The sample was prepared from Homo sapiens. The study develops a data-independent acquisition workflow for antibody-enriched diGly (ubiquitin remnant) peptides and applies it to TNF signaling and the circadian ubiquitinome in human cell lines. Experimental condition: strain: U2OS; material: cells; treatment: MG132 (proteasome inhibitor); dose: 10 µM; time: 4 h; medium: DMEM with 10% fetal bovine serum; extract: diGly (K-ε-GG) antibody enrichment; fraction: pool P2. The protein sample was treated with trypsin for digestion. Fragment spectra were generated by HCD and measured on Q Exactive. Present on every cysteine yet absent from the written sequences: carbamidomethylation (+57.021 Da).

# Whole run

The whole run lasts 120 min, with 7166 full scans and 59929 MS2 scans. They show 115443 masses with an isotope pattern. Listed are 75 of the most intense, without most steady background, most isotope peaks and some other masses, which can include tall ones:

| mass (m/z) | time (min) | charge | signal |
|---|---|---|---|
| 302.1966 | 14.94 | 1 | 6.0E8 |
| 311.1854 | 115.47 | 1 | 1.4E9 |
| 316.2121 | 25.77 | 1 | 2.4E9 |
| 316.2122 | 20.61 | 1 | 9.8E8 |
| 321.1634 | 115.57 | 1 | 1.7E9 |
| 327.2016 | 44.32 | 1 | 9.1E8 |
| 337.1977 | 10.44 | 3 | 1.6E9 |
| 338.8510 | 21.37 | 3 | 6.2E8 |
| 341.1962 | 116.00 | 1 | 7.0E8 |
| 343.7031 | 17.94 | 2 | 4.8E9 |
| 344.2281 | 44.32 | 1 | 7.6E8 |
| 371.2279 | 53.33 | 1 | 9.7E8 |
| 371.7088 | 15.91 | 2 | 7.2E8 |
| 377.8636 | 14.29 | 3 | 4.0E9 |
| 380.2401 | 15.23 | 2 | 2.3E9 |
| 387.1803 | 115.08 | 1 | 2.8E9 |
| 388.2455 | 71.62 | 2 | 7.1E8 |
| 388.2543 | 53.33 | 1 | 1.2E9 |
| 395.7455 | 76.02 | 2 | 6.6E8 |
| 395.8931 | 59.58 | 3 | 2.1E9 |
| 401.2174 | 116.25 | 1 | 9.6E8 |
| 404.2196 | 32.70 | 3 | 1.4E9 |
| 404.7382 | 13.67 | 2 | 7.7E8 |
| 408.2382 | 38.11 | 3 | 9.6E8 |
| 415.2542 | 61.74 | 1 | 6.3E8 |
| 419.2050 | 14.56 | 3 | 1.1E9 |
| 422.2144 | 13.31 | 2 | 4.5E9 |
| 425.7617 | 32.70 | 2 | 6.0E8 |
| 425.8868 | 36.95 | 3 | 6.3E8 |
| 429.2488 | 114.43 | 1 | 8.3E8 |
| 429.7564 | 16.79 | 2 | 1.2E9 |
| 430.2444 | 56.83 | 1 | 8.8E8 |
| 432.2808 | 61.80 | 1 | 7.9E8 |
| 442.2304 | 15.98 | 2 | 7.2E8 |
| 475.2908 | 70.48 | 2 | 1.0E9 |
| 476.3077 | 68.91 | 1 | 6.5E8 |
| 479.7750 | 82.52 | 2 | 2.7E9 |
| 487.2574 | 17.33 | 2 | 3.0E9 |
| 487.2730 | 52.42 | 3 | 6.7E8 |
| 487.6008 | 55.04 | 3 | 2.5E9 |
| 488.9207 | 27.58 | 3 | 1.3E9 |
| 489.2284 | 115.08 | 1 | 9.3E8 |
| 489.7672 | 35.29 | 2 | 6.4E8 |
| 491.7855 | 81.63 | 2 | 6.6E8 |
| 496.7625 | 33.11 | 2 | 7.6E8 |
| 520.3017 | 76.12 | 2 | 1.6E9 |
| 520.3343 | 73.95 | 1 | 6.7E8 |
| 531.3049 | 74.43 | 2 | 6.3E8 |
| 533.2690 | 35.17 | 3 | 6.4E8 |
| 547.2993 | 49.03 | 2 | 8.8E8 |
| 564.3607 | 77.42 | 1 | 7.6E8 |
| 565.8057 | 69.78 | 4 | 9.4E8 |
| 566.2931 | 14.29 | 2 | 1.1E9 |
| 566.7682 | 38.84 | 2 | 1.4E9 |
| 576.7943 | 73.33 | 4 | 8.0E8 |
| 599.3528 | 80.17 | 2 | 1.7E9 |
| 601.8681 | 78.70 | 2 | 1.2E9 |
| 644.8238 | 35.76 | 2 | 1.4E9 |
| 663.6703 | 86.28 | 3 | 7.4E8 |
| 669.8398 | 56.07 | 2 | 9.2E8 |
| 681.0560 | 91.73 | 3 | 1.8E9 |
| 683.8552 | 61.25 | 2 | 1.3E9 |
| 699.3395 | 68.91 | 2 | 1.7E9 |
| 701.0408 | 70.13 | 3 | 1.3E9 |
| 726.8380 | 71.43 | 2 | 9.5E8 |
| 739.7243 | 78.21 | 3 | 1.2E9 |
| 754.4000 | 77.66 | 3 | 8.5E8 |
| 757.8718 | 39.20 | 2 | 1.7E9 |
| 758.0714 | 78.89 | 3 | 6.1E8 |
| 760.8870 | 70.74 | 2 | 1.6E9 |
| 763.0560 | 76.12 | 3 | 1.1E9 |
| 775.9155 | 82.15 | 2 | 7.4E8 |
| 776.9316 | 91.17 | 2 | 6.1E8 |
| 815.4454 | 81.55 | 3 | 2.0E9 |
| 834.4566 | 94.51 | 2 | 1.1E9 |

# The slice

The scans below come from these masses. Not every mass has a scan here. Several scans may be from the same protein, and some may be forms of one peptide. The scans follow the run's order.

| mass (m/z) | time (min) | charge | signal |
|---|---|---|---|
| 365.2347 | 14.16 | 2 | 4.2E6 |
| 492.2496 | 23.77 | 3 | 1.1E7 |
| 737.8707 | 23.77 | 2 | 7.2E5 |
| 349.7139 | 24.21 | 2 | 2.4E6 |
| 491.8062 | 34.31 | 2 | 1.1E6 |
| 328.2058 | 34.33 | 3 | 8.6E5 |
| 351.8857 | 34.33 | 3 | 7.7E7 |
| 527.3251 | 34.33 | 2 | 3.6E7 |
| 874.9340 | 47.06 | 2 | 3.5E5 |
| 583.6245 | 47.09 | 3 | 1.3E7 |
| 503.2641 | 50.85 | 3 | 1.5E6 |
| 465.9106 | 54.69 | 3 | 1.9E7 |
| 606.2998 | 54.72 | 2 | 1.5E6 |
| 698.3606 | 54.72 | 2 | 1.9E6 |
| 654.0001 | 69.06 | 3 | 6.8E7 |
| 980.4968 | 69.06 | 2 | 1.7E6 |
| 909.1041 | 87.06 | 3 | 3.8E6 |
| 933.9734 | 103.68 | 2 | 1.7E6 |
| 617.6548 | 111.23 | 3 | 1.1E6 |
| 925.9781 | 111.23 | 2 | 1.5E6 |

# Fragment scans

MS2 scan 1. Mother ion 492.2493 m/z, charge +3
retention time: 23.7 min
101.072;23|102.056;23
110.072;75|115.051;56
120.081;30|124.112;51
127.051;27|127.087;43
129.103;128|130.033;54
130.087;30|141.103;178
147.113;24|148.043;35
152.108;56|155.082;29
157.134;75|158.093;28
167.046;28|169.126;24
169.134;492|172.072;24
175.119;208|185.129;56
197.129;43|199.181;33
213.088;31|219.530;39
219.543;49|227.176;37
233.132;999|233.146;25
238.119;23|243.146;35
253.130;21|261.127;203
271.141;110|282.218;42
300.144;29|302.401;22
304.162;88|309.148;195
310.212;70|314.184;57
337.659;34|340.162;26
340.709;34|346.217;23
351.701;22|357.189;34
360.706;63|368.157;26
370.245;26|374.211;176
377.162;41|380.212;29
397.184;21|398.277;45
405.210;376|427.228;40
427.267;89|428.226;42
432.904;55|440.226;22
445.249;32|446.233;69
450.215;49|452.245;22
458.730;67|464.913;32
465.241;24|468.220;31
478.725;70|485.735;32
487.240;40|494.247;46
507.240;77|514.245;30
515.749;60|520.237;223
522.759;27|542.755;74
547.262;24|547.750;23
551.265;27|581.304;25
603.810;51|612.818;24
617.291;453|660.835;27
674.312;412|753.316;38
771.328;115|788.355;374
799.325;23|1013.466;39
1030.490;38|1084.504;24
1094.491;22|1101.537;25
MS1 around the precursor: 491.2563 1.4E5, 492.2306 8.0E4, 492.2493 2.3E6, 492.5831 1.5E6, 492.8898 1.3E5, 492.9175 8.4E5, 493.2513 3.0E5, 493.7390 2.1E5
Proposed sequence: M[Oxidation]IIAK[GG]NGPDTER [confident, 99%]
What each peak is: imm. E at 102.056; internal GP-CO at 127.087; internal GP at 155.082; internal IA-CO at 157.134; y1-NH3 at 158.093; internal NG at 172.072; y1 at 175.119; internal IA at 185.129; b2-CH4SO at 197.129; internal II-CO at 199.181; internal PD at 213.088; internal II at 227.176; a2 at 233.132; b2 at 261.127; y5-H2O^2+ at 300.144; y2 at 304.162; y5^2+ at 309.148; b3-CH4SO at 310.212; internal AK[GG] at 314.184; y6^2+ at 337.659; a3 at 346.217; internal K[GG]N at 357.189; b3 at 374.211; y3 at 405.210; internal IAK[GG] at 427.267; internal AK[GG]N at 428.226; b4 at 445.249; y8-NH3^2+ at 507.240; y8^2+ at 515.749; y4 at 520.237; y9-NH3^2+ at 542.755; y9^2+ at 551.265; y5 at 617.291; y6 at 674.312; y7-NH3 at 771.328; y7 at 788.355; y8-NH3 at 1013.466; y8 at 1030.490; y9-NH3 at 1084.504; y9 at 1101.537

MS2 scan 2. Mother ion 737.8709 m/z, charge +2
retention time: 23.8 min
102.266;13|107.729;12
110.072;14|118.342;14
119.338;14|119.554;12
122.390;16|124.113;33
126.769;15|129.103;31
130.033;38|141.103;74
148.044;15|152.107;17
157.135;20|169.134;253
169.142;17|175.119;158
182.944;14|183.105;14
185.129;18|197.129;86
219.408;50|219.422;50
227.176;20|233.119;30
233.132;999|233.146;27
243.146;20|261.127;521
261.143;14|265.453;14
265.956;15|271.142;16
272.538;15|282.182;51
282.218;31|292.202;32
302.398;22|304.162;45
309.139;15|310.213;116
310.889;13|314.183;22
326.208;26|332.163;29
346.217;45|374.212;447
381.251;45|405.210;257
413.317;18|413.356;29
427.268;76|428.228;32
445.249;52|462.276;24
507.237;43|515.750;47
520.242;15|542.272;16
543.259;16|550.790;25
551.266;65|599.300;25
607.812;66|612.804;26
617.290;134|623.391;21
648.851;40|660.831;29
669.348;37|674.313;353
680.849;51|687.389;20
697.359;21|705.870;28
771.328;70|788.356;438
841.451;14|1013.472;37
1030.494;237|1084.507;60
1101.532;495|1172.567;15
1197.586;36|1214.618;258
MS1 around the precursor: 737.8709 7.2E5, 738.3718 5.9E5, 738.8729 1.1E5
Same neutral mass as scan 1, in a different charge state and at about the same time. Shared peaks include that scan's y4, y5, y6, y7, y8, y8^2+, y9 and y9^2+.
Proposed sequence: M[Oxidation]IIAK[GG]NGPDTER [confident, 99%]
What each peak is: internal IA-CO at 157.135; y1 at 175.119; internal IA at 185.129; b2-CH4SO at 197.129; internal II at 227.176; a2 at 233.132; b2 at 261.127; y2 at 304.162; b3-CH4SO at 310.213; internal AK[GG] at 314.183; a3 at 346.217; b3 at 374.212; b4-CH4SO at 381.251; y3 at 405.210; internal IAK[GG] at 427.268; internal AK[GG]N at 428.228; b4 at 445.249; y8-NH3^2+ at 507.237; y8^2+ at 515.750; y4 at 520.242; y9^2+ at 551.266; y10-NH3^2+ at 599.300; y10^2+ at 607.812; y5 at 617.290; b5-CH4SO at 623.391; y6 at 674.313; b5 at 687.389; p-CH4SO^2+ at 705.870; y7-NH3 at 771.328; y7 at 788.356; y8-NH3 at 1013.472; y8 at 1030.494; y9-NH3 at 1084.507; y9 at 1101.532; y10-NH3 at 1197.586; y10 at 1214.618

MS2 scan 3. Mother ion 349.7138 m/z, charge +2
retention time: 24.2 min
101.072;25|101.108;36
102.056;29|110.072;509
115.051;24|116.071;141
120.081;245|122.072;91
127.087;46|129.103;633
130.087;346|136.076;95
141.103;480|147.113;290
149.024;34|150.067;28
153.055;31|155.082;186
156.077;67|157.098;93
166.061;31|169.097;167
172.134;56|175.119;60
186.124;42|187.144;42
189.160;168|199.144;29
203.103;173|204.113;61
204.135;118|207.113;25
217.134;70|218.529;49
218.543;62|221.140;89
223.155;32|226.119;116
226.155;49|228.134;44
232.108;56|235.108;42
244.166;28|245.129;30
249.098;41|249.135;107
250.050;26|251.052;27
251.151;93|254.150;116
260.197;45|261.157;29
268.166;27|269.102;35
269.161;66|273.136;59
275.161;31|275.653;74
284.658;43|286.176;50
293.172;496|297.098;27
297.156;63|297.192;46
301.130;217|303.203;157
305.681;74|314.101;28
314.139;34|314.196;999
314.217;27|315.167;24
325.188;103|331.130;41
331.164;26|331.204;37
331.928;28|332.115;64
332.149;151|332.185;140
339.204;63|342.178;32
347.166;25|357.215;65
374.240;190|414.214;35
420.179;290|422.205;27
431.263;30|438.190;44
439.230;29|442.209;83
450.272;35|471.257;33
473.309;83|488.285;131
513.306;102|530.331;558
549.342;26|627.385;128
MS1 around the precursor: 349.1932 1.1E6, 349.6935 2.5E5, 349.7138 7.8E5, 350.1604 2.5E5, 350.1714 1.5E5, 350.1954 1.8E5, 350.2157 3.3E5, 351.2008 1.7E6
Proposed sequence: APVGGLGK [confident, 98%]
What each peak is: imm. K at 101.108; y1-H2O at 129.103; y1-NH3 at 130.087; a2 at 141.103; y1 at 147.113; b2 at 169.097; y2-H2O at 186.124; y2 at 204.135; internal GGL at 228.134; internal PVG at 254.150; b3 at 268.166; a4 at 297.192; y7-NH3^2+ at 305.681; y7^2+ at 314.196; b4 at 325.188; y4-NH3 at 357.215; y4 at 374.240; y5 at 431.263; y6-NH3 at 513.306; y6 at 530.331; y7 at 627.385

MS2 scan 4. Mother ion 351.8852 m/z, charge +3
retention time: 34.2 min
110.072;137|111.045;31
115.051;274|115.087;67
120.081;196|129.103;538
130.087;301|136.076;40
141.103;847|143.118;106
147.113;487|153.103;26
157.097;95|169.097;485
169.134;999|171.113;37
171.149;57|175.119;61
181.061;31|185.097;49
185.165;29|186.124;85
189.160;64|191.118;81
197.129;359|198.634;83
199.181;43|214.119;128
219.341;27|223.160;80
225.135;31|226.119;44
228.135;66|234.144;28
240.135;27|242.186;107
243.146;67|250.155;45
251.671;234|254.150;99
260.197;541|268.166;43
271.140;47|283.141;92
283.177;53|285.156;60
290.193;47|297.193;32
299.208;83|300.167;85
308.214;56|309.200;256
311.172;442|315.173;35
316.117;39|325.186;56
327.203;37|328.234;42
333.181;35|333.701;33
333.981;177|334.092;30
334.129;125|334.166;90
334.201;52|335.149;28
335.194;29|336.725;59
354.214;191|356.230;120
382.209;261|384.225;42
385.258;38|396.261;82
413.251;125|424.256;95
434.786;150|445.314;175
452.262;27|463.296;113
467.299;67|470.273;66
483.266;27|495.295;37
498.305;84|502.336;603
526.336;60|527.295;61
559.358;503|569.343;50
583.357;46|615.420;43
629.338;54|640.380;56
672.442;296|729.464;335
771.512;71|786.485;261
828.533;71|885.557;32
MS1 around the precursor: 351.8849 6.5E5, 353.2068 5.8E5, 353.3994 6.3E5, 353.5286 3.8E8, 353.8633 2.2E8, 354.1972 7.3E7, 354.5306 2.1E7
Compared with scan 3, the neutral mass is about 355.22 Da heavier. Shared peaks include that scan's b2, b3, b4 and y1. Shifted by that mass: that scan's y2 to 559.358 (y4 here), y4 to 729.464 (y6 here), y5 to 786.485 (y7 here), y6 to 885.557 (y8 here).
Proposed sequence: APVGGLGK[GG]LK [confident, 99%]
What each peak is: internal GG at 115.051; y1-H2O at 129.103; y1-NH3 at 130.087; a2 at 141.103; internal GL-CO at 143.118; y1 at 147.113; internal VG at 157.097; b2 at 169.097; internal PV-CO at 169.134; internal GL at 171.113; internal PV at 197.129; internal VGG at 214.119; internal GGL at 228.135; y2-H2O at 242.186; b3-H2O at 250.155; y3^2+ at 251.671; internal PVG at 254.150; y2 at 260.197; b3 at 268.166; internal GGLG at 285.156; a4 at 297.193; internal GK[GG] at 300.167; internal PVGG at 311.172; b4 at 325.186; internal VGGL at 327.203; internal K[GG]L-CO at 328.234; y5^2+ at 336.725; a5 at 354.214; internal K[GG]L at 356.230; b5 at 382.209; internal LGK[GG] at 413.251; internal PVGGL at 424.256; a6 at 467.299; internal GLGK[GG] at 470.273; b6 at 495.295; y3 at 502.336; internal LGK[GG]L at 526.336; y4 at 559.358; y5 at 672.442; y6 at 729.464; y7 at 786.485; y8 at 885.557

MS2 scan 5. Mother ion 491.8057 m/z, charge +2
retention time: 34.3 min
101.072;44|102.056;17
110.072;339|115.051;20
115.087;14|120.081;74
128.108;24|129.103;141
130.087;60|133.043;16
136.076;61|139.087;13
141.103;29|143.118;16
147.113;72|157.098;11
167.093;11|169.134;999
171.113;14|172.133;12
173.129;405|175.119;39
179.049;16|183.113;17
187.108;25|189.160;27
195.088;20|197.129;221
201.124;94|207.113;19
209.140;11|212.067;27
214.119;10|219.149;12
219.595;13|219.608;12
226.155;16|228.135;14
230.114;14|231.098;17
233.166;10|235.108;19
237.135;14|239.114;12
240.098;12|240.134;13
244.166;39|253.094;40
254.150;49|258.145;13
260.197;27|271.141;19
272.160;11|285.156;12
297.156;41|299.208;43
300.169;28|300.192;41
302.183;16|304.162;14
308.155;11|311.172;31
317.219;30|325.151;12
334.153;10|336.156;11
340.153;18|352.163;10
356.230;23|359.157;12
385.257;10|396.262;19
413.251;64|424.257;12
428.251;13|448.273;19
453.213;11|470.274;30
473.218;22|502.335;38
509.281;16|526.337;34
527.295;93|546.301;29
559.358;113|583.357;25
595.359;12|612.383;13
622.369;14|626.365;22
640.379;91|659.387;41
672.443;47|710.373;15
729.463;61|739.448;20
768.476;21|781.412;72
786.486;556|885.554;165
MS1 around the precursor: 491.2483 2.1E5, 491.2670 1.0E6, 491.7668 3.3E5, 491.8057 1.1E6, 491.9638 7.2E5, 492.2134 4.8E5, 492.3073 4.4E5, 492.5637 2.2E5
Relative to scan 4, this peptide measures about 71.04 Da lighter. The two peak together, so the shorter may have broken off the longer in the ion source. Recurring here: scan 4's y1, y2, y3, y4, y5, y6, y7 and y8. Moved by the same mass: that scan's b3 to 197.129 (b2 here), b4 to 254.150 (b3 here), b5 to 311.172 (b4 here), b6 to 424.257 (b5 here).
Proposed sequence: PVGGLGK[GG]LK [confident, 99%]
What each peak is: internal GG at 115.051; y1-H2O at 129.103; y1-NH3 at 130.087; internal GL-CO at 143.118; y1 at 147.113; internal VG at 157.098; a2 at 169.134; internal GL at 171.113; b2 at 197.129; internal VGG at 214.119; a3 at 226.155; internal GGL at 228.135; b3 at 254.150; y2 at 260.197; internal GGLG at 285.156; internal GK[GG] at 300.169; b4 at 311.172; internal K[GG]L at 356.230; a5 at 396.262; internal LGK[GG] at 413.251; b5 at 424.257; internal GLGK[GG] at 470.274; y3 at 502.335; internal LGK[GG]L at 526.337; y4 at 559.358; y5 at 672.443; y6 at 729.463; y7 at 786.486; y8 at 885.554

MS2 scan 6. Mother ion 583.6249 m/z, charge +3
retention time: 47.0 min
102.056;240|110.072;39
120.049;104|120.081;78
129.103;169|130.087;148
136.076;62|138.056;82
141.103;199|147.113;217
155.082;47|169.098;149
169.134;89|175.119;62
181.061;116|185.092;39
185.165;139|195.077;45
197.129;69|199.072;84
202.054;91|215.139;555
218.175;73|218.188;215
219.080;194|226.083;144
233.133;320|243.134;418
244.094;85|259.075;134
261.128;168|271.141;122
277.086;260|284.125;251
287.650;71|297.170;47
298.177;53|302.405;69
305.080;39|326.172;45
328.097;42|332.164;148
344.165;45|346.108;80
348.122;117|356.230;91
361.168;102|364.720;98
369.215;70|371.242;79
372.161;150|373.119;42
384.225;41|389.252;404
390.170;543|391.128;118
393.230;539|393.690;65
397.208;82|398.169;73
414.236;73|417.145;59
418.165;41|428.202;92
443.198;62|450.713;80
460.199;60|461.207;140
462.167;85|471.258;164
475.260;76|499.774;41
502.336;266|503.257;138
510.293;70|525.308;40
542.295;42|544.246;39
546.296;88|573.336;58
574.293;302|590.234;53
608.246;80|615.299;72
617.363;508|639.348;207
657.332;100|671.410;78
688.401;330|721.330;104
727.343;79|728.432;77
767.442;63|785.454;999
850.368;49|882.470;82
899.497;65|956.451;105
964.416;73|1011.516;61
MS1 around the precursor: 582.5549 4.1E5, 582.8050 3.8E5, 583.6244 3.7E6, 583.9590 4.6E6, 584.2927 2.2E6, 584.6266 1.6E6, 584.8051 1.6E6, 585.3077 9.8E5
Proposed sequence: LEM[Oxidation]IAM[Oxidation]ENPADLK[GG]K [confident, 99%]
What each peak is: imm. E at 102.056; y1-H2O at 129.103; y1-NH3 at 130.087; internal PA-CO at 141.103; y1 at 147.113; internal PA at 169.098; a2 at 215.139; internal AM[Oxidation] at 219.080; internal EN-H2O at 226.083; internal M[Oxidation]I-CO at 233.133; b2 at 243.134; internal EN at 244.094; internal EM[Oxidation]-H2O at 259.075; internal M[Oxidation]I at 261.128; internal EM[Oxidation] at 277.086; internal PAD at 284.125; b3-CH4SO at 326.172; internal M[Oxidation]IA at 332.164; internal AM[Oxidation]E at 348.122; internal LK[GG] at 356.230; y2-H2O at 371.242; b3-H2O at 372.161; internal M[Oxidation]EN-H2O at 373.119; y6-H2O^2+ at 384.225; y2 at 389.252; b3 at 390.170; internal M[Oxidation]EN at 391.128; y6^2+ at 393.230; internal PADL at 397.208; internal NPAD at 398.169; internal EM[Oxidation]IA at 461.207; internal AM[Oxidation]EN at 462.167; internal DLK[GG] at 471.258; a4 at 475.260; y3 at 502.336; b4 at 503.257; b5-CH4SO at 510.293; internal ADLK[GG] at 542.295; a5 at 546.296; b5 at 574.293; y10-NH3^2+ at 615.299; y4 at 617.363; internal PADLK[GG] at 639.348; b6-CH4SO at 657.332; y5 at 688.401; b6 at 721.330; y6-H2O at 767.442; y6 at 785.454; b7 at 850.368; y7-NH3 at 882.470; y7 at 899.497; b8 at 964.416; y8-NH3 at 1011.516

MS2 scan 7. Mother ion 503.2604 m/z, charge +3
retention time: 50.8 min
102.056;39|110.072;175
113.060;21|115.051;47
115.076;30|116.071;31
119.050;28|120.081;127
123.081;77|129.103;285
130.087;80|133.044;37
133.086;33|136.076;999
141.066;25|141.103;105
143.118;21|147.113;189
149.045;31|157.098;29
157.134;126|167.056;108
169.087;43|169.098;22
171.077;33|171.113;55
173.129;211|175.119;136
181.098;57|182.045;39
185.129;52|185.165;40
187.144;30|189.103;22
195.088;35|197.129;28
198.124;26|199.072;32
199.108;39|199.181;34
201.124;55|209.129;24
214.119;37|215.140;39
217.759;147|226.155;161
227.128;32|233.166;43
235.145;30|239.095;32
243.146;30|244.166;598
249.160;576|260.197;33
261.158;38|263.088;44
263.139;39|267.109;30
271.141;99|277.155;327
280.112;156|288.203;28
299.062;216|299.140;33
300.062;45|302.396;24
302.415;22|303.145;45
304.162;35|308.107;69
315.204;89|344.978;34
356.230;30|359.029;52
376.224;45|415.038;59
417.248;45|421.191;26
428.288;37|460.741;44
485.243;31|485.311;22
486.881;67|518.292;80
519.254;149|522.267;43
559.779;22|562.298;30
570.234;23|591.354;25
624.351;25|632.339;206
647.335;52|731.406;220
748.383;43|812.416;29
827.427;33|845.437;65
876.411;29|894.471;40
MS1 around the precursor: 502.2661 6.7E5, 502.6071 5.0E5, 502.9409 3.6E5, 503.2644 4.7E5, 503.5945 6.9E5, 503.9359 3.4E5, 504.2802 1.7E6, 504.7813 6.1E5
Proposed sequence: CFIK[GG]PTETLER [fairly confident, 90%]
What each peak is: imm. E at 102.056; imm. F at 120.081; a1 at 133.044; y1 at 175.119; y3^2+ at 209.129; a2 at 280.112; y2 at 304.162; b2 at 308.107; y3 at 417.248; b3 at 421.191; y4 at 518.292; y5 at 647.335; y6 at 748.383; y7-H2O at 827.427; y7 at 845.437

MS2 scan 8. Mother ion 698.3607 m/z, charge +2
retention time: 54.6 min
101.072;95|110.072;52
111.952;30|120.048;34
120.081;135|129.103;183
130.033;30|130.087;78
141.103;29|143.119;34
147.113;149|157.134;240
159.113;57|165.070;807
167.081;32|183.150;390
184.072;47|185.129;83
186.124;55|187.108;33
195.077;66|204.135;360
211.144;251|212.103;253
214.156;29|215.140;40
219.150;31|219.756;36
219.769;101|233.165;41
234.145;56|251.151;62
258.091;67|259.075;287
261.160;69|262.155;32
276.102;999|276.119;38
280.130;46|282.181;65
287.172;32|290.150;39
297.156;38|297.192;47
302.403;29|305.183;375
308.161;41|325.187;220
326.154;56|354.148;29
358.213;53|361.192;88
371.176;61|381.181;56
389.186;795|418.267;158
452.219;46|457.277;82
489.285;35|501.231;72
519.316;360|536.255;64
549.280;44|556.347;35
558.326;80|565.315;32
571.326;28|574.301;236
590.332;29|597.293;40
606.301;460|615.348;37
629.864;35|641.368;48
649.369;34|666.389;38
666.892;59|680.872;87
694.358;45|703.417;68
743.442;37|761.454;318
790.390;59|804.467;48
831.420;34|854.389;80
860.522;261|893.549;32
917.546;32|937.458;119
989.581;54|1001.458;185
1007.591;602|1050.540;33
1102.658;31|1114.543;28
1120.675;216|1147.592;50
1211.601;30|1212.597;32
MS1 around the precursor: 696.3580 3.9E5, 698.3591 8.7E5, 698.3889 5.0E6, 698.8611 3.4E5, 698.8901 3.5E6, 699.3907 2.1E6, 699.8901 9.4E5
Proposed sequence: ALPLFCK[GG]AM[Oxidation]SK [confident, 99%]
What each peak is: imm. F at 120.081; y1-H2O at 129.103; y1-NH3 at 130.087; y1 at 147.113; a2 at 157.134; b2 at 185.129; y2 at 234.145; b3 at 282.181; y3 at 381.181; y4 at 452.219; y7^2+ at 501.231; y9-CH4SO^2+ at 574.301; y9-H2O^2+ at 597.293; y9^2+ at 606.301; y5 at 694.358; y6-CH4SO at 790.390; y6 at 854.389; y7-CH4SO at 937.458; y7 at 1001.458; y8-CH4SO at 1050.540; y8 at 1114.543; y9-CH4SO at 1147.592; y9 at 1211.601; y9 iso1 at 1212.597

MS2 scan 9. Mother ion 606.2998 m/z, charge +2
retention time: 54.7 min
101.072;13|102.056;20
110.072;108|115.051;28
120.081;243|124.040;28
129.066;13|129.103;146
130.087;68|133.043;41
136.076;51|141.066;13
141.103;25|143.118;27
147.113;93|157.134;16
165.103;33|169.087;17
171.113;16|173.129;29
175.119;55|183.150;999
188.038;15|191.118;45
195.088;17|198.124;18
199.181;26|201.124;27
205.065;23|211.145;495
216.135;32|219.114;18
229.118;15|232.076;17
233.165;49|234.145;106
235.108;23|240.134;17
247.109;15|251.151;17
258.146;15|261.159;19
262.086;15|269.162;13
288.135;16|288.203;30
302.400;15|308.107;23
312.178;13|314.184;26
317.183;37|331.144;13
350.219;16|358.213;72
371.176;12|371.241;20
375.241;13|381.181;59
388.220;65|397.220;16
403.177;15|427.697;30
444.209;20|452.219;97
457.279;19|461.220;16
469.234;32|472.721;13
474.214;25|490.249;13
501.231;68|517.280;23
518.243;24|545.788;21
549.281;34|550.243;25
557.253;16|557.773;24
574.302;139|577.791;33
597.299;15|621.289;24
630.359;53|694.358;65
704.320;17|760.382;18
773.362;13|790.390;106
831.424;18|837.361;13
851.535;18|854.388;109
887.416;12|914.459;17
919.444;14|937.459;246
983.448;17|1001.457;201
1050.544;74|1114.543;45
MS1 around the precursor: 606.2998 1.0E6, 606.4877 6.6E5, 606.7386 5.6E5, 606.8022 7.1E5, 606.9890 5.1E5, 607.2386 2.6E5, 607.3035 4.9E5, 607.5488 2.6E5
Relative to scan 8, this peptide measures about 184.12 Da lighter. The two peak together, so the shorter may have broken off the longer in the ion source. The peaks in common include scan 8's y2, y3, y4, y5, y6, y7, y7^2+ and y8.
Proposed sequence: PLFCK[GG]AM[Oxidation]SK [confident, 99%]
What each peak is: imm. F at 120.081; y1-H2O at 129.103; y1-NH3 at 130.087; imm. C(cam) at 133.043; y1 at 147.113; a2 at 183.150; b2 at 211.145; y2-H2O at 216.135; internal LF-CO at 233.165; y2 at 234.145; internal LF at 261.159; internal FC at 308.107; internal K[GG]A at 314.184; y3-CH4SO at 317.183; b3 at 358.213; y3 at 381.181; y4-CH4SO at 388.220; internal CK[GG] at 403.177; y6^2+ at 427.697; y4 at 452.219; internal K[GG]AM[Oxidation] at 461.220; y7-CH4SO^2+ at 469.234; internal CK[GG]A at 474.214; a4 at 490.249; y7^2+ at 501.231; b4 at 518.243; internal FCK[GG] at 550.243; y8^2+ at 557.773; p-CH4SO^2+ at 574.302; p-H2O^2+ at 597.299; y5-CH4SO at 630.359; y5 at 694.358; b5 at 760.382; y6-CH4SO at 790.390; b6 at 831.424; y6-NH3 at 837.361; y6 at 854.388; b7-CH4SO at 914.459; y7-CH4SO at 937.459; y7-H2O at 983.448; y7 at 1001.457; y8-CH4SO at 1050.544; y8 at 1114.543

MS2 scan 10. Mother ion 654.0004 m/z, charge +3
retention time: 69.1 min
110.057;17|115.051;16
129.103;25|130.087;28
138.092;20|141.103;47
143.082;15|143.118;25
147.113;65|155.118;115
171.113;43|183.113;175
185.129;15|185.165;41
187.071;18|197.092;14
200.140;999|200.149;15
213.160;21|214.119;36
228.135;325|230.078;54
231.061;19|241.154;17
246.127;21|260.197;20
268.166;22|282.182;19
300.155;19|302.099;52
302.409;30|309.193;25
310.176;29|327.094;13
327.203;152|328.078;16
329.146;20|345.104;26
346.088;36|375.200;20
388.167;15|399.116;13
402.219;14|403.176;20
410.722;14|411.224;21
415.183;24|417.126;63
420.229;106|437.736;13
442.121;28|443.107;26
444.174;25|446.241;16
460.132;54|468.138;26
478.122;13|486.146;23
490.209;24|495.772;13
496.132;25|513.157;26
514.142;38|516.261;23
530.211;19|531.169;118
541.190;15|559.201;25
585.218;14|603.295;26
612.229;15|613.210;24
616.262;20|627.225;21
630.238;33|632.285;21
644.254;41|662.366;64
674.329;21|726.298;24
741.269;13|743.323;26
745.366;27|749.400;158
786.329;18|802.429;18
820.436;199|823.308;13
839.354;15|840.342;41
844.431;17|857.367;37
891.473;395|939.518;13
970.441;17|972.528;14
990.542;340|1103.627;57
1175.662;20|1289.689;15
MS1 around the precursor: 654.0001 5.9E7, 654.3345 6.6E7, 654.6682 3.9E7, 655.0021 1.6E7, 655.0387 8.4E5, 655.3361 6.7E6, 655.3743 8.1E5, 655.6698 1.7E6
Proposed sequence: NLVNDDDAIVAASK[GG]CLK [confident, 99%]
What each peak is: y1-H2O at 129.103; y1-NH3 at 130.087; internal AA at 143.082; internal VA-CO at 143.118; y1 at 147.113; internal VA at 171.113; internal AI at 185.129; internal LV-CO at 185.165; internal DA at 187.071; a2 at 200.140; internal LV at 213.160; internal VN at 214.119; b2 at 228.135; internal ND at 230.078; internal DD at 231.061; y2 at 260.197; internal DAI at 300.155; internal DDA at 302.099; b3-H2O at 309.193; b3-NH3 at 310.176; b3 at 327.203; internal VND at 329.146; internal NDD at 345.104; internal DDD at 346.088; y5^2+ at 375.200; y3-H2O at 402.219; internal K[GG]C at 403.176; y6^2+ at 410.722; internal DDAI at 415.183; internal DDDA at 417.126; y3 at 420.229; internal VNDD at 444.174; y7^2+ at 446.241; internal NDDD at 460.132; internal SK[GG]C at 490.209; y8^2+ at 495.772; internal K[GG]CL at 516.261; internal SK[GG]CL at 603.295; y4 at 662.366; y5 at 749.400; b7 at 786.329; y6-H2O at 802.429; y6 at 820.436; b8-H2O at 839.354; b8-NH3 at 840.342; b8 at 857.367; y7 at 891.473; b9 at 970.441; y8-H2O at 972.528; y8 at 990.542; y9 at 1103.627; y11 at 1289.689

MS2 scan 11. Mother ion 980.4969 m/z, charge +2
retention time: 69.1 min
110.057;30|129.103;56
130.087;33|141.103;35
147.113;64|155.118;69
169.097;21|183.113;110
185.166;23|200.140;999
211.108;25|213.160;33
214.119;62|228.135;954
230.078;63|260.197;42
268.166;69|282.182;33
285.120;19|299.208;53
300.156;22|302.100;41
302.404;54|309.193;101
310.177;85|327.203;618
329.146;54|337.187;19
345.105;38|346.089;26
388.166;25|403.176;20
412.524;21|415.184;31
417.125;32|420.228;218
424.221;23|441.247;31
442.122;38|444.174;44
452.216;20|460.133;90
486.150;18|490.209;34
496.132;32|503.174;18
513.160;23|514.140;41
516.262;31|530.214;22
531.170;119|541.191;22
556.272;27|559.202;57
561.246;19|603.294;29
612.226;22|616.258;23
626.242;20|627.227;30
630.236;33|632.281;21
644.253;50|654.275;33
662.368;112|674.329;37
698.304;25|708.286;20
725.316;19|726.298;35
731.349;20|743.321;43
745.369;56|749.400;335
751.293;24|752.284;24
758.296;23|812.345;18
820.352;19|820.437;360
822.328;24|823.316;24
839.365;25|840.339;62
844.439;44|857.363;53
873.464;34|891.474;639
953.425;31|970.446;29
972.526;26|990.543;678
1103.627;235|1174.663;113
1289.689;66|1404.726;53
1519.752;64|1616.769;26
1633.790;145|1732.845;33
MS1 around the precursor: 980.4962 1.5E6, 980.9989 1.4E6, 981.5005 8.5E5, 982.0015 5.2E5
Same neutral mass as scan 10, at another charge and at about the same time. The peaks in common include that scan's y3, y4, y5, y6, y7, y8, y9 and y11.
Proposed sequence: NLVNDDDAIVAASK[GG]CLK [confident, 99%]
What each peak is: y1-H2O at 129.103; y1-NH3 at 130.087; y1 at 147.113; internal LV-CO at 185.166; a2 at 200.140; b2-NH3 at 211.108; internal LV at 213.160; internal VN at 214.119; b2 at 228.135; internal ND at 230.078; y2 at 260.197; a3 at 299.208; internal DAI at 300.156; internal DDA at 302.100; b3-H2O at 309.193; b3-NH3 at 310.177; b3 at 327.203; internal VND at 329.146; internal NDD at 345.105; internal DDD at 346.089; internal K[GG]C at 403.176; internal DDAI at 415.184; internal DDDA at 417.125; y3 at 420.228; b4-NH3 at 424.221; b4 at 441.247; internal VNDD at 444.174; internal NDDD at 460.133; internal SK[GG]C at 490.209; internal K[GG]CL at 516.262; b5 at 556.272; internal ASK[GG]C at 561.246; internal SK[GG]CL at 603.294; b6-NH3 at 654.275; y4 at 662.368; y5 at 749.400; y6 at 820.437; b8-NH3 at 840.339; b8 at 857.363; y7-H2O at 873.464; y7 at 891.474; b9-NH3 at 953.425; b9 at 970.446; y8-H2O at 972.526; y8 at 990.543; y9 at 1103.627; y10 at 1174.663; y11 at 1289.689; y12 at 1404.726; y13 at 1519.752; y14-NH3 at 1616.769; y14 at 1633.790; y15 at 1732.845

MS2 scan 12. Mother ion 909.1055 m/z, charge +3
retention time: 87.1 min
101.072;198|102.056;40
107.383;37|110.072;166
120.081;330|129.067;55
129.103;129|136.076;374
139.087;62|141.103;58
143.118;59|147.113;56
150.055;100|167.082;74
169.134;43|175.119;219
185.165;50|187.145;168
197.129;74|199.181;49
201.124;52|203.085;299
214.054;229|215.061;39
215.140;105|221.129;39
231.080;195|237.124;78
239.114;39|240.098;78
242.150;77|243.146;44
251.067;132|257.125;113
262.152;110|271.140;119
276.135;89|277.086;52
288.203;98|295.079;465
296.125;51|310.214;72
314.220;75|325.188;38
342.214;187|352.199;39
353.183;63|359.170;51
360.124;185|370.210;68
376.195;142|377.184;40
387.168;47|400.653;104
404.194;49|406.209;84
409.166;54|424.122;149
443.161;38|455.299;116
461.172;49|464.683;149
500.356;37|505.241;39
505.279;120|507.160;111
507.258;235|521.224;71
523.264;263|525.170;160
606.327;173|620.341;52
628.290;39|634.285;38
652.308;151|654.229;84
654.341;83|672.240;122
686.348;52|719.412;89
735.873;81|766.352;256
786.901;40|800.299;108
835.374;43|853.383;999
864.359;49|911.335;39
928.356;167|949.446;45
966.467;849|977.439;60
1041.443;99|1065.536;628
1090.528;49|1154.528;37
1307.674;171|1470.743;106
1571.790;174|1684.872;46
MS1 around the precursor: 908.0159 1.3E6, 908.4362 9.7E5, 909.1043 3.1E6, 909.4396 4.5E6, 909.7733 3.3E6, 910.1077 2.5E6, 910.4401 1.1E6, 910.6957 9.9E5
Proposed sequence: M[Oxidation]M[Oxidation]ETFQQLITYK[GG]VISNEFNSR [confident, 99%]
What each peak is: imm. Q at 101.072; imm. E at 102.056; imm. F at 120.081; imm. Y at 136.076; y1 at 175.119; internal IT-CO at 187.145; internal IT-H2O at 197.129; internal IS at 201.124; internal IT at 215.140; b2-CH4SO at 231.080; internal QL at 242.150; internal QQ at 257.125; y2 at 262.152; internal FQ at 276.135; internal M[Oxidation]E at 277.086; b2 at 295.079; internal K[GG]V-CO at 314.220; internal K[GG]V at 342.214; y3-NH3 at 359.170; b3-CH4SO at 360.124; internal QQL at 370.210; y3 at 376.195; internal TFQ at 377.184; internal FQQ at 404.194; internal YK[GG] at 406.209; b3 at 424.122; internal K[GG]VI at 455.299; b4-CH4SO at 461.172; internal TFQQ at 505.241; internal YK[GG]V at 505.279; b4-H2O at 507.160; internal TYK[GG] at 507.258; y4 at 523.264; b4 at 525.170; internal TYK[GG]V at 606.327; internal ITYK[GG] at 620.341; y5 at 652.308; b5-H2O at 654.229; y10^2+ at 654.341; b5 at 672.240; y11^2+ at 735.873; y6 at 766.352; b6 at 800.299; y7-H2O at 835.374; y7 at 853.383; b7-CH4SO at 864.359; b7-NH3 at 911.335; b7 at 928.356; y8-NH3 at 949.446; y8 at 966.467; b8-CH4SO at 977.439; b8 at 1041.443; y9 at 1065.536; b9-CH4SO at 1090.528; b9 at 1154.528; y10 at 1307.674; y11 at 1470.743; y12 at 1571.790; y13 at 1684.872

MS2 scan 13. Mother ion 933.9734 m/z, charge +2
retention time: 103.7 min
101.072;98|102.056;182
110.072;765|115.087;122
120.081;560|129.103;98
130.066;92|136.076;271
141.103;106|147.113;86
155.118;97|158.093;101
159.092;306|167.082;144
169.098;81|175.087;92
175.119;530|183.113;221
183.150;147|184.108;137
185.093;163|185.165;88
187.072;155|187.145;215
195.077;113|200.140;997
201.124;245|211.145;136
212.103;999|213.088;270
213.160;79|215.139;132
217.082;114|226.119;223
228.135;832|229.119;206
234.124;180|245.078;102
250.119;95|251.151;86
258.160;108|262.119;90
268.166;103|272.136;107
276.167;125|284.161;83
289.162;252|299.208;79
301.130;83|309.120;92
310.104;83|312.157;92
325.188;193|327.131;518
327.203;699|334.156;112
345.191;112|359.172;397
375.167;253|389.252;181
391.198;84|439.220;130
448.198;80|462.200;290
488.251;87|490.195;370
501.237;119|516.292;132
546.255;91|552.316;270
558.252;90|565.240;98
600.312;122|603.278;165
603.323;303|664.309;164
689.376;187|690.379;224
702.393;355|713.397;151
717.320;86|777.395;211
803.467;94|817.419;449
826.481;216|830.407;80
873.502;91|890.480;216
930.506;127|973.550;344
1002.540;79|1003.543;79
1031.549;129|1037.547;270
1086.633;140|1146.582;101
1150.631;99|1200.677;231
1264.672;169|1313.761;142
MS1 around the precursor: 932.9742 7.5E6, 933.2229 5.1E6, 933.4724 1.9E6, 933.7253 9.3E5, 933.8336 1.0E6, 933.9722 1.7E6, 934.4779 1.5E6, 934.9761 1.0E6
Proposed sequence: DPNYLNLFIIVM[Oxidation]ENR [confident, 99%]
What each peak is: imm. E at 102.056; imm. F at 120.081; imm. Y at 136.076; y1-NH3 at 158.093; y1 at 175.119; a2 at 185.093; b2-H2O at 195.077; b2 at 213.088; y2-NH3 at 272.136; y2 at 289.162; b3-H2O at 309.120; b3-NH3 at 310.104; b3 at 327.131; internal PNY at 375.167; internal NYL at 391.198; a4 at 462.200; internal PNYL at 488.251; b4 at 490.195; y4 at 565.240; y5-CH4SO at 600.312; b5 at 603.278; y5 at 664.309; y6-CH4SO at 713.397; b6 at 717.320; y6 at 777.395; y7-CH4SO at 826.481; b7 at 830.407; y7 at 890.480; y8-CH4SO at 973.550; y8 at 1037.547; y9-CH4SO at 1086.633; y9 at 1150.631; y10-CH4SO at 1200.677; y10 at 1264.672; y11-CH4SO at 1313.761

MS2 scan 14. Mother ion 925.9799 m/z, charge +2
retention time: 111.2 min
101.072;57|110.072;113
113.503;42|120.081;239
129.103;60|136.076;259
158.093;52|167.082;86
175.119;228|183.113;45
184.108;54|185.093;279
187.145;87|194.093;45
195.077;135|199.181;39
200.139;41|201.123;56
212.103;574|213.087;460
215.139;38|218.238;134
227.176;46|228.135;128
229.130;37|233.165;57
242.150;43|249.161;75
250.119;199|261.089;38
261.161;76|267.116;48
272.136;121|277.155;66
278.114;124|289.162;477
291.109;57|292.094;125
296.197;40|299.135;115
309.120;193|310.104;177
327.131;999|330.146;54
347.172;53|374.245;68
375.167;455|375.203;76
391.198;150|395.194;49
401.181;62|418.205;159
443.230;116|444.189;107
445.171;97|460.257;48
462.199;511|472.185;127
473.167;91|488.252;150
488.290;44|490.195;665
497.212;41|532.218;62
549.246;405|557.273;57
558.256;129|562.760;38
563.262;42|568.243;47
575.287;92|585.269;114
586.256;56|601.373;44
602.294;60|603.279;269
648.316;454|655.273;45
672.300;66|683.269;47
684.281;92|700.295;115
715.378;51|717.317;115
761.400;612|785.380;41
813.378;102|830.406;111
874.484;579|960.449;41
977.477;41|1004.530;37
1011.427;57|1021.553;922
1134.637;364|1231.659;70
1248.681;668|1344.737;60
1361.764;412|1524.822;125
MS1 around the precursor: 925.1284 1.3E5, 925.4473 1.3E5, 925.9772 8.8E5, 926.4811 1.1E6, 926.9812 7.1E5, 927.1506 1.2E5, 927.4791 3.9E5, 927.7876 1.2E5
Compared with scan 13, this peptide measures about 15.99 Da lighter. Recurring here: that scan's b2, b3, b4, b5, b6, b7, y1 and y2. Moved by the same mass: that scan's y4 to 549.246, y5 to 648.316, y6 to 761.400, y7 to 874.484, y8 to 1021.553.
Proposed sequence: DPNYLNLFIIVMENR [confident, 99%]
What each peak is: imm. F at 120.081; imm. Y at 136.076; y1-NH3 at 158.093; y1 at 175.119; internal PN-CO at 184.108; a2 at 185.093; b2-H2O at 195.077; internal II-CO at 199.181; internal LN-CO at 200.139; internal PN at 212.103; b2 at 213.087; internal II at 227.176; internal LN at 228.135; internal LF-CO at 233.165; internal YL-CO at 249.161; internal NY-CO at 250.119; internal ME at 261.089; internal LF at 261.161; y2-NH3 at 272.136; internal YL at 277.155; internal NY at 278.114; y2 at 289.162; a3 at 299.135; b3-H2O at 309.120; b3-NH3 at 310.104; b3 at 327.131; internal LFI at 374.245; internal PNY at 375.167; internal NLF at 375.203; internal NYL at 391.198; y3-NH3 at 401.181; y3 at 418.205; a4 at 462.199; b4-H2O at 472.185; b4-NH3 at 473.167; internal PNYL at 488.252; internal LNLF at 488.290; b4 at 490.195; y4-NH3 at 532.218; y4 at 549.246; a5 at 575.287; b5-H2O at 585.269; b5-NH3 at 586.256; internal PNYLN at 602.294; b5 at 603.279; y5 at 648.316; b6-NH3 at 700.295; internal PNYLNL at 715.378; b6 at 717.317; y6 at 761.400; b7-NH3 at 813.378; b7 at 830.406; y7 at 874.484; b8-NH3 at 960.449; b8 at 977.477; y8-NH3 at 1004.530; y8 at 1021.553; y9 at 1134.637; y10-NH3 at 1231.659; y10 at 1248.681; y11-NH3 at 1344.737; y11 at 1361.764; y12 at 1524.822

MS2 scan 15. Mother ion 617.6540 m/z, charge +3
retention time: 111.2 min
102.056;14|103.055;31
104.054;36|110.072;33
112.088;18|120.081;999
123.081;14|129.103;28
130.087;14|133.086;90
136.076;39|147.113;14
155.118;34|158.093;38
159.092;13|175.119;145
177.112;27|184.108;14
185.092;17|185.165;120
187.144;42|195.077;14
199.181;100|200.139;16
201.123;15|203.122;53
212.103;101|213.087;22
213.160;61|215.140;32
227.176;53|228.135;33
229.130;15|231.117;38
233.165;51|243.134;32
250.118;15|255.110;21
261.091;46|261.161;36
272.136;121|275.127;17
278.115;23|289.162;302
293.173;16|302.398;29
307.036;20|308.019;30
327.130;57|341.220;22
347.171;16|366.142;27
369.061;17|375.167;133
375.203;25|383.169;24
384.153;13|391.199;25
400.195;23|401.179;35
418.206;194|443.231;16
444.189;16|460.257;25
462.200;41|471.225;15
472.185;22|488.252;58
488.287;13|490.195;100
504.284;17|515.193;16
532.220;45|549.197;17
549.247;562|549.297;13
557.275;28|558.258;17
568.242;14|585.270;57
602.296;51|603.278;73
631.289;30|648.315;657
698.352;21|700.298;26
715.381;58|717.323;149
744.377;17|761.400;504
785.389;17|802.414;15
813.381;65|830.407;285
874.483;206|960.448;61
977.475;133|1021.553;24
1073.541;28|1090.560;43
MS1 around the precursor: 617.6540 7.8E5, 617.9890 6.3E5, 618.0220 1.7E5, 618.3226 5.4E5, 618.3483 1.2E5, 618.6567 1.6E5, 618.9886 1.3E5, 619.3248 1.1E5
Same neutral mass as scan 14, at another charge and at about the same time. Shared peaks include scan 14's y1, y2, y3, y4, y5, y6, y7 and y8.
Proposed sequence: DPNYLNLFIIVMENR [confident, 99%]
What each peak is: imm. E at 102.056; imm. M at 104.054; imm. R-NH3 at 112.088; imm. F at 120.081; imm. Y at 136.076; y1-NH3 at 158.093; y1 at 175.119; internal PN-CO at 184.108; a2 at 185.092; internal IV-CO at 185.165; b2-H2O at 195.077; internal II-CO at 199.181; internal LN-CO at 200.139; internal VM-CO at 203.122; internal PN at 212.103; b2 at 213.087; internal IV at 213.160; internal II at 227.176; internal LN at 228.135; internal VM at 231.117; internal LF-CO at 233.165; internal NY-CO at 250.118; internal ME at 261.091; internal LF at 261.161; y2-NH3 at 272.136; y4^2+ at 275.127; internal NY at 278.115; y2 at 289.162; b3 at 327.130; internal LNL at 341.220; internal PNY at 375.167; internal NLF at 375.203; internal NYL at 391.199; y3-H2O at 400.195; y3-NH3 at 401.179; y3 at 418.206; a4 at 462.200; b4-H2O at 472.185; internal PNYL at 488.252; internal LNLF at 488.287; b4 at 490.195; internal YLNL at 504.284; y4-NH3 at 532.220; y4 at 549.247; b5-H2O at 585.270; internal PNYLN at 602.296; b5 at 603.278; y5-NH3 at 631.289; y5 at 648.315; b6-NH3 at 700.298; internal PNYLNL at 715.381; b6 at 717.323; y6-NH3 at 744.377; y6 at 761.400; a7 at 802.414; b7-NH3 at 813.381; b7 at 830.407; y7 at 874.483; b8-NH3 at 960.448; b8 at 977.475; y8 at 1021.553; b9-NH3 at 1073.541; b9 at 1090.560

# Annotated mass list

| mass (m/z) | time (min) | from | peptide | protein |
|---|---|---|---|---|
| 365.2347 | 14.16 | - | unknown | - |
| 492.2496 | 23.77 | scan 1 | M[Oxidation]IIAK[GG]NGPDTER | UBE3A |
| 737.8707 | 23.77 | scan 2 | M[Oxidation]IIAK[GG]NGPDTER | UBE3A |
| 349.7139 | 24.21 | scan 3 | APVGGLGK | UBE3A |
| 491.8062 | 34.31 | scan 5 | PVGGLGK[GG]LK | UBE3A |
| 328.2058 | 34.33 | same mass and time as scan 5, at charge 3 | PVGGLGK[GG]LK | UBE3A |
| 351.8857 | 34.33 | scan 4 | APVGGLGK[GG]LK | UBE3A |
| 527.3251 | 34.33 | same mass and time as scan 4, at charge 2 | APVGGLGK[GG]LK | UBE3A |
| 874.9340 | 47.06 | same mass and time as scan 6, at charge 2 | LEM[Oxidation]IAM[Oxidation]ENPADLK[GG]K | UBE3A |
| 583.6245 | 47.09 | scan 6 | LEM[Oxidation]IAM[Oxidation]ENPADLK[GG]K | UBE3A |
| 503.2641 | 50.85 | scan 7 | CFIK[GG]PTETLER | CLEC16A |
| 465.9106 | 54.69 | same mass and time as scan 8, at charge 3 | ALPLFCK[GG]AM[Oxidation]SK | UBE3A |
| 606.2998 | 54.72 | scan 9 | PLFCK[GG]AM[Oxidation]SK | UBE3A |
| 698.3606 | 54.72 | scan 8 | ALPLFCK[GG]AM[Oxidation]SK | UBE3A |
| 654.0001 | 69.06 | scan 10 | NLVNDDDAIVAASK[GG]CLK | UBE3A |
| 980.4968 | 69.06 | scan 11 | NLVNDDDAIVAASK[GG]CLK | UBE3A |
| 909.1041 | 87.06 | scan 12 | M[Oxidation]M[Oxidation]ETFQQLITYK[GG]VISNEFNSR | UBE3A |
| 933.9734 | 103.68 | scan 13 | DPNYLNLFIIVM[Oxidation]ENR | UBE3A |
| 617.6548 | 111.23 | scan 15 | DPNYLNLFIIVMENR | UBE3A |
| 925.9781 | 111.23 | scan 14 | DPNYLNLFIIVMENR | UBE3A |

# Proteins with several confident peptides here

- Scans 1, 2, 3, 4, 5, 6, 8, 9, 10, 11, 12, 13, 14 and 15: 10 peptides of Ubiquitin-protein ligase E3A (UBE3A, Q05086). These scans cover residues 280-294, 305-315, 339-376, 540-553 and 815-836 of its 875 residues.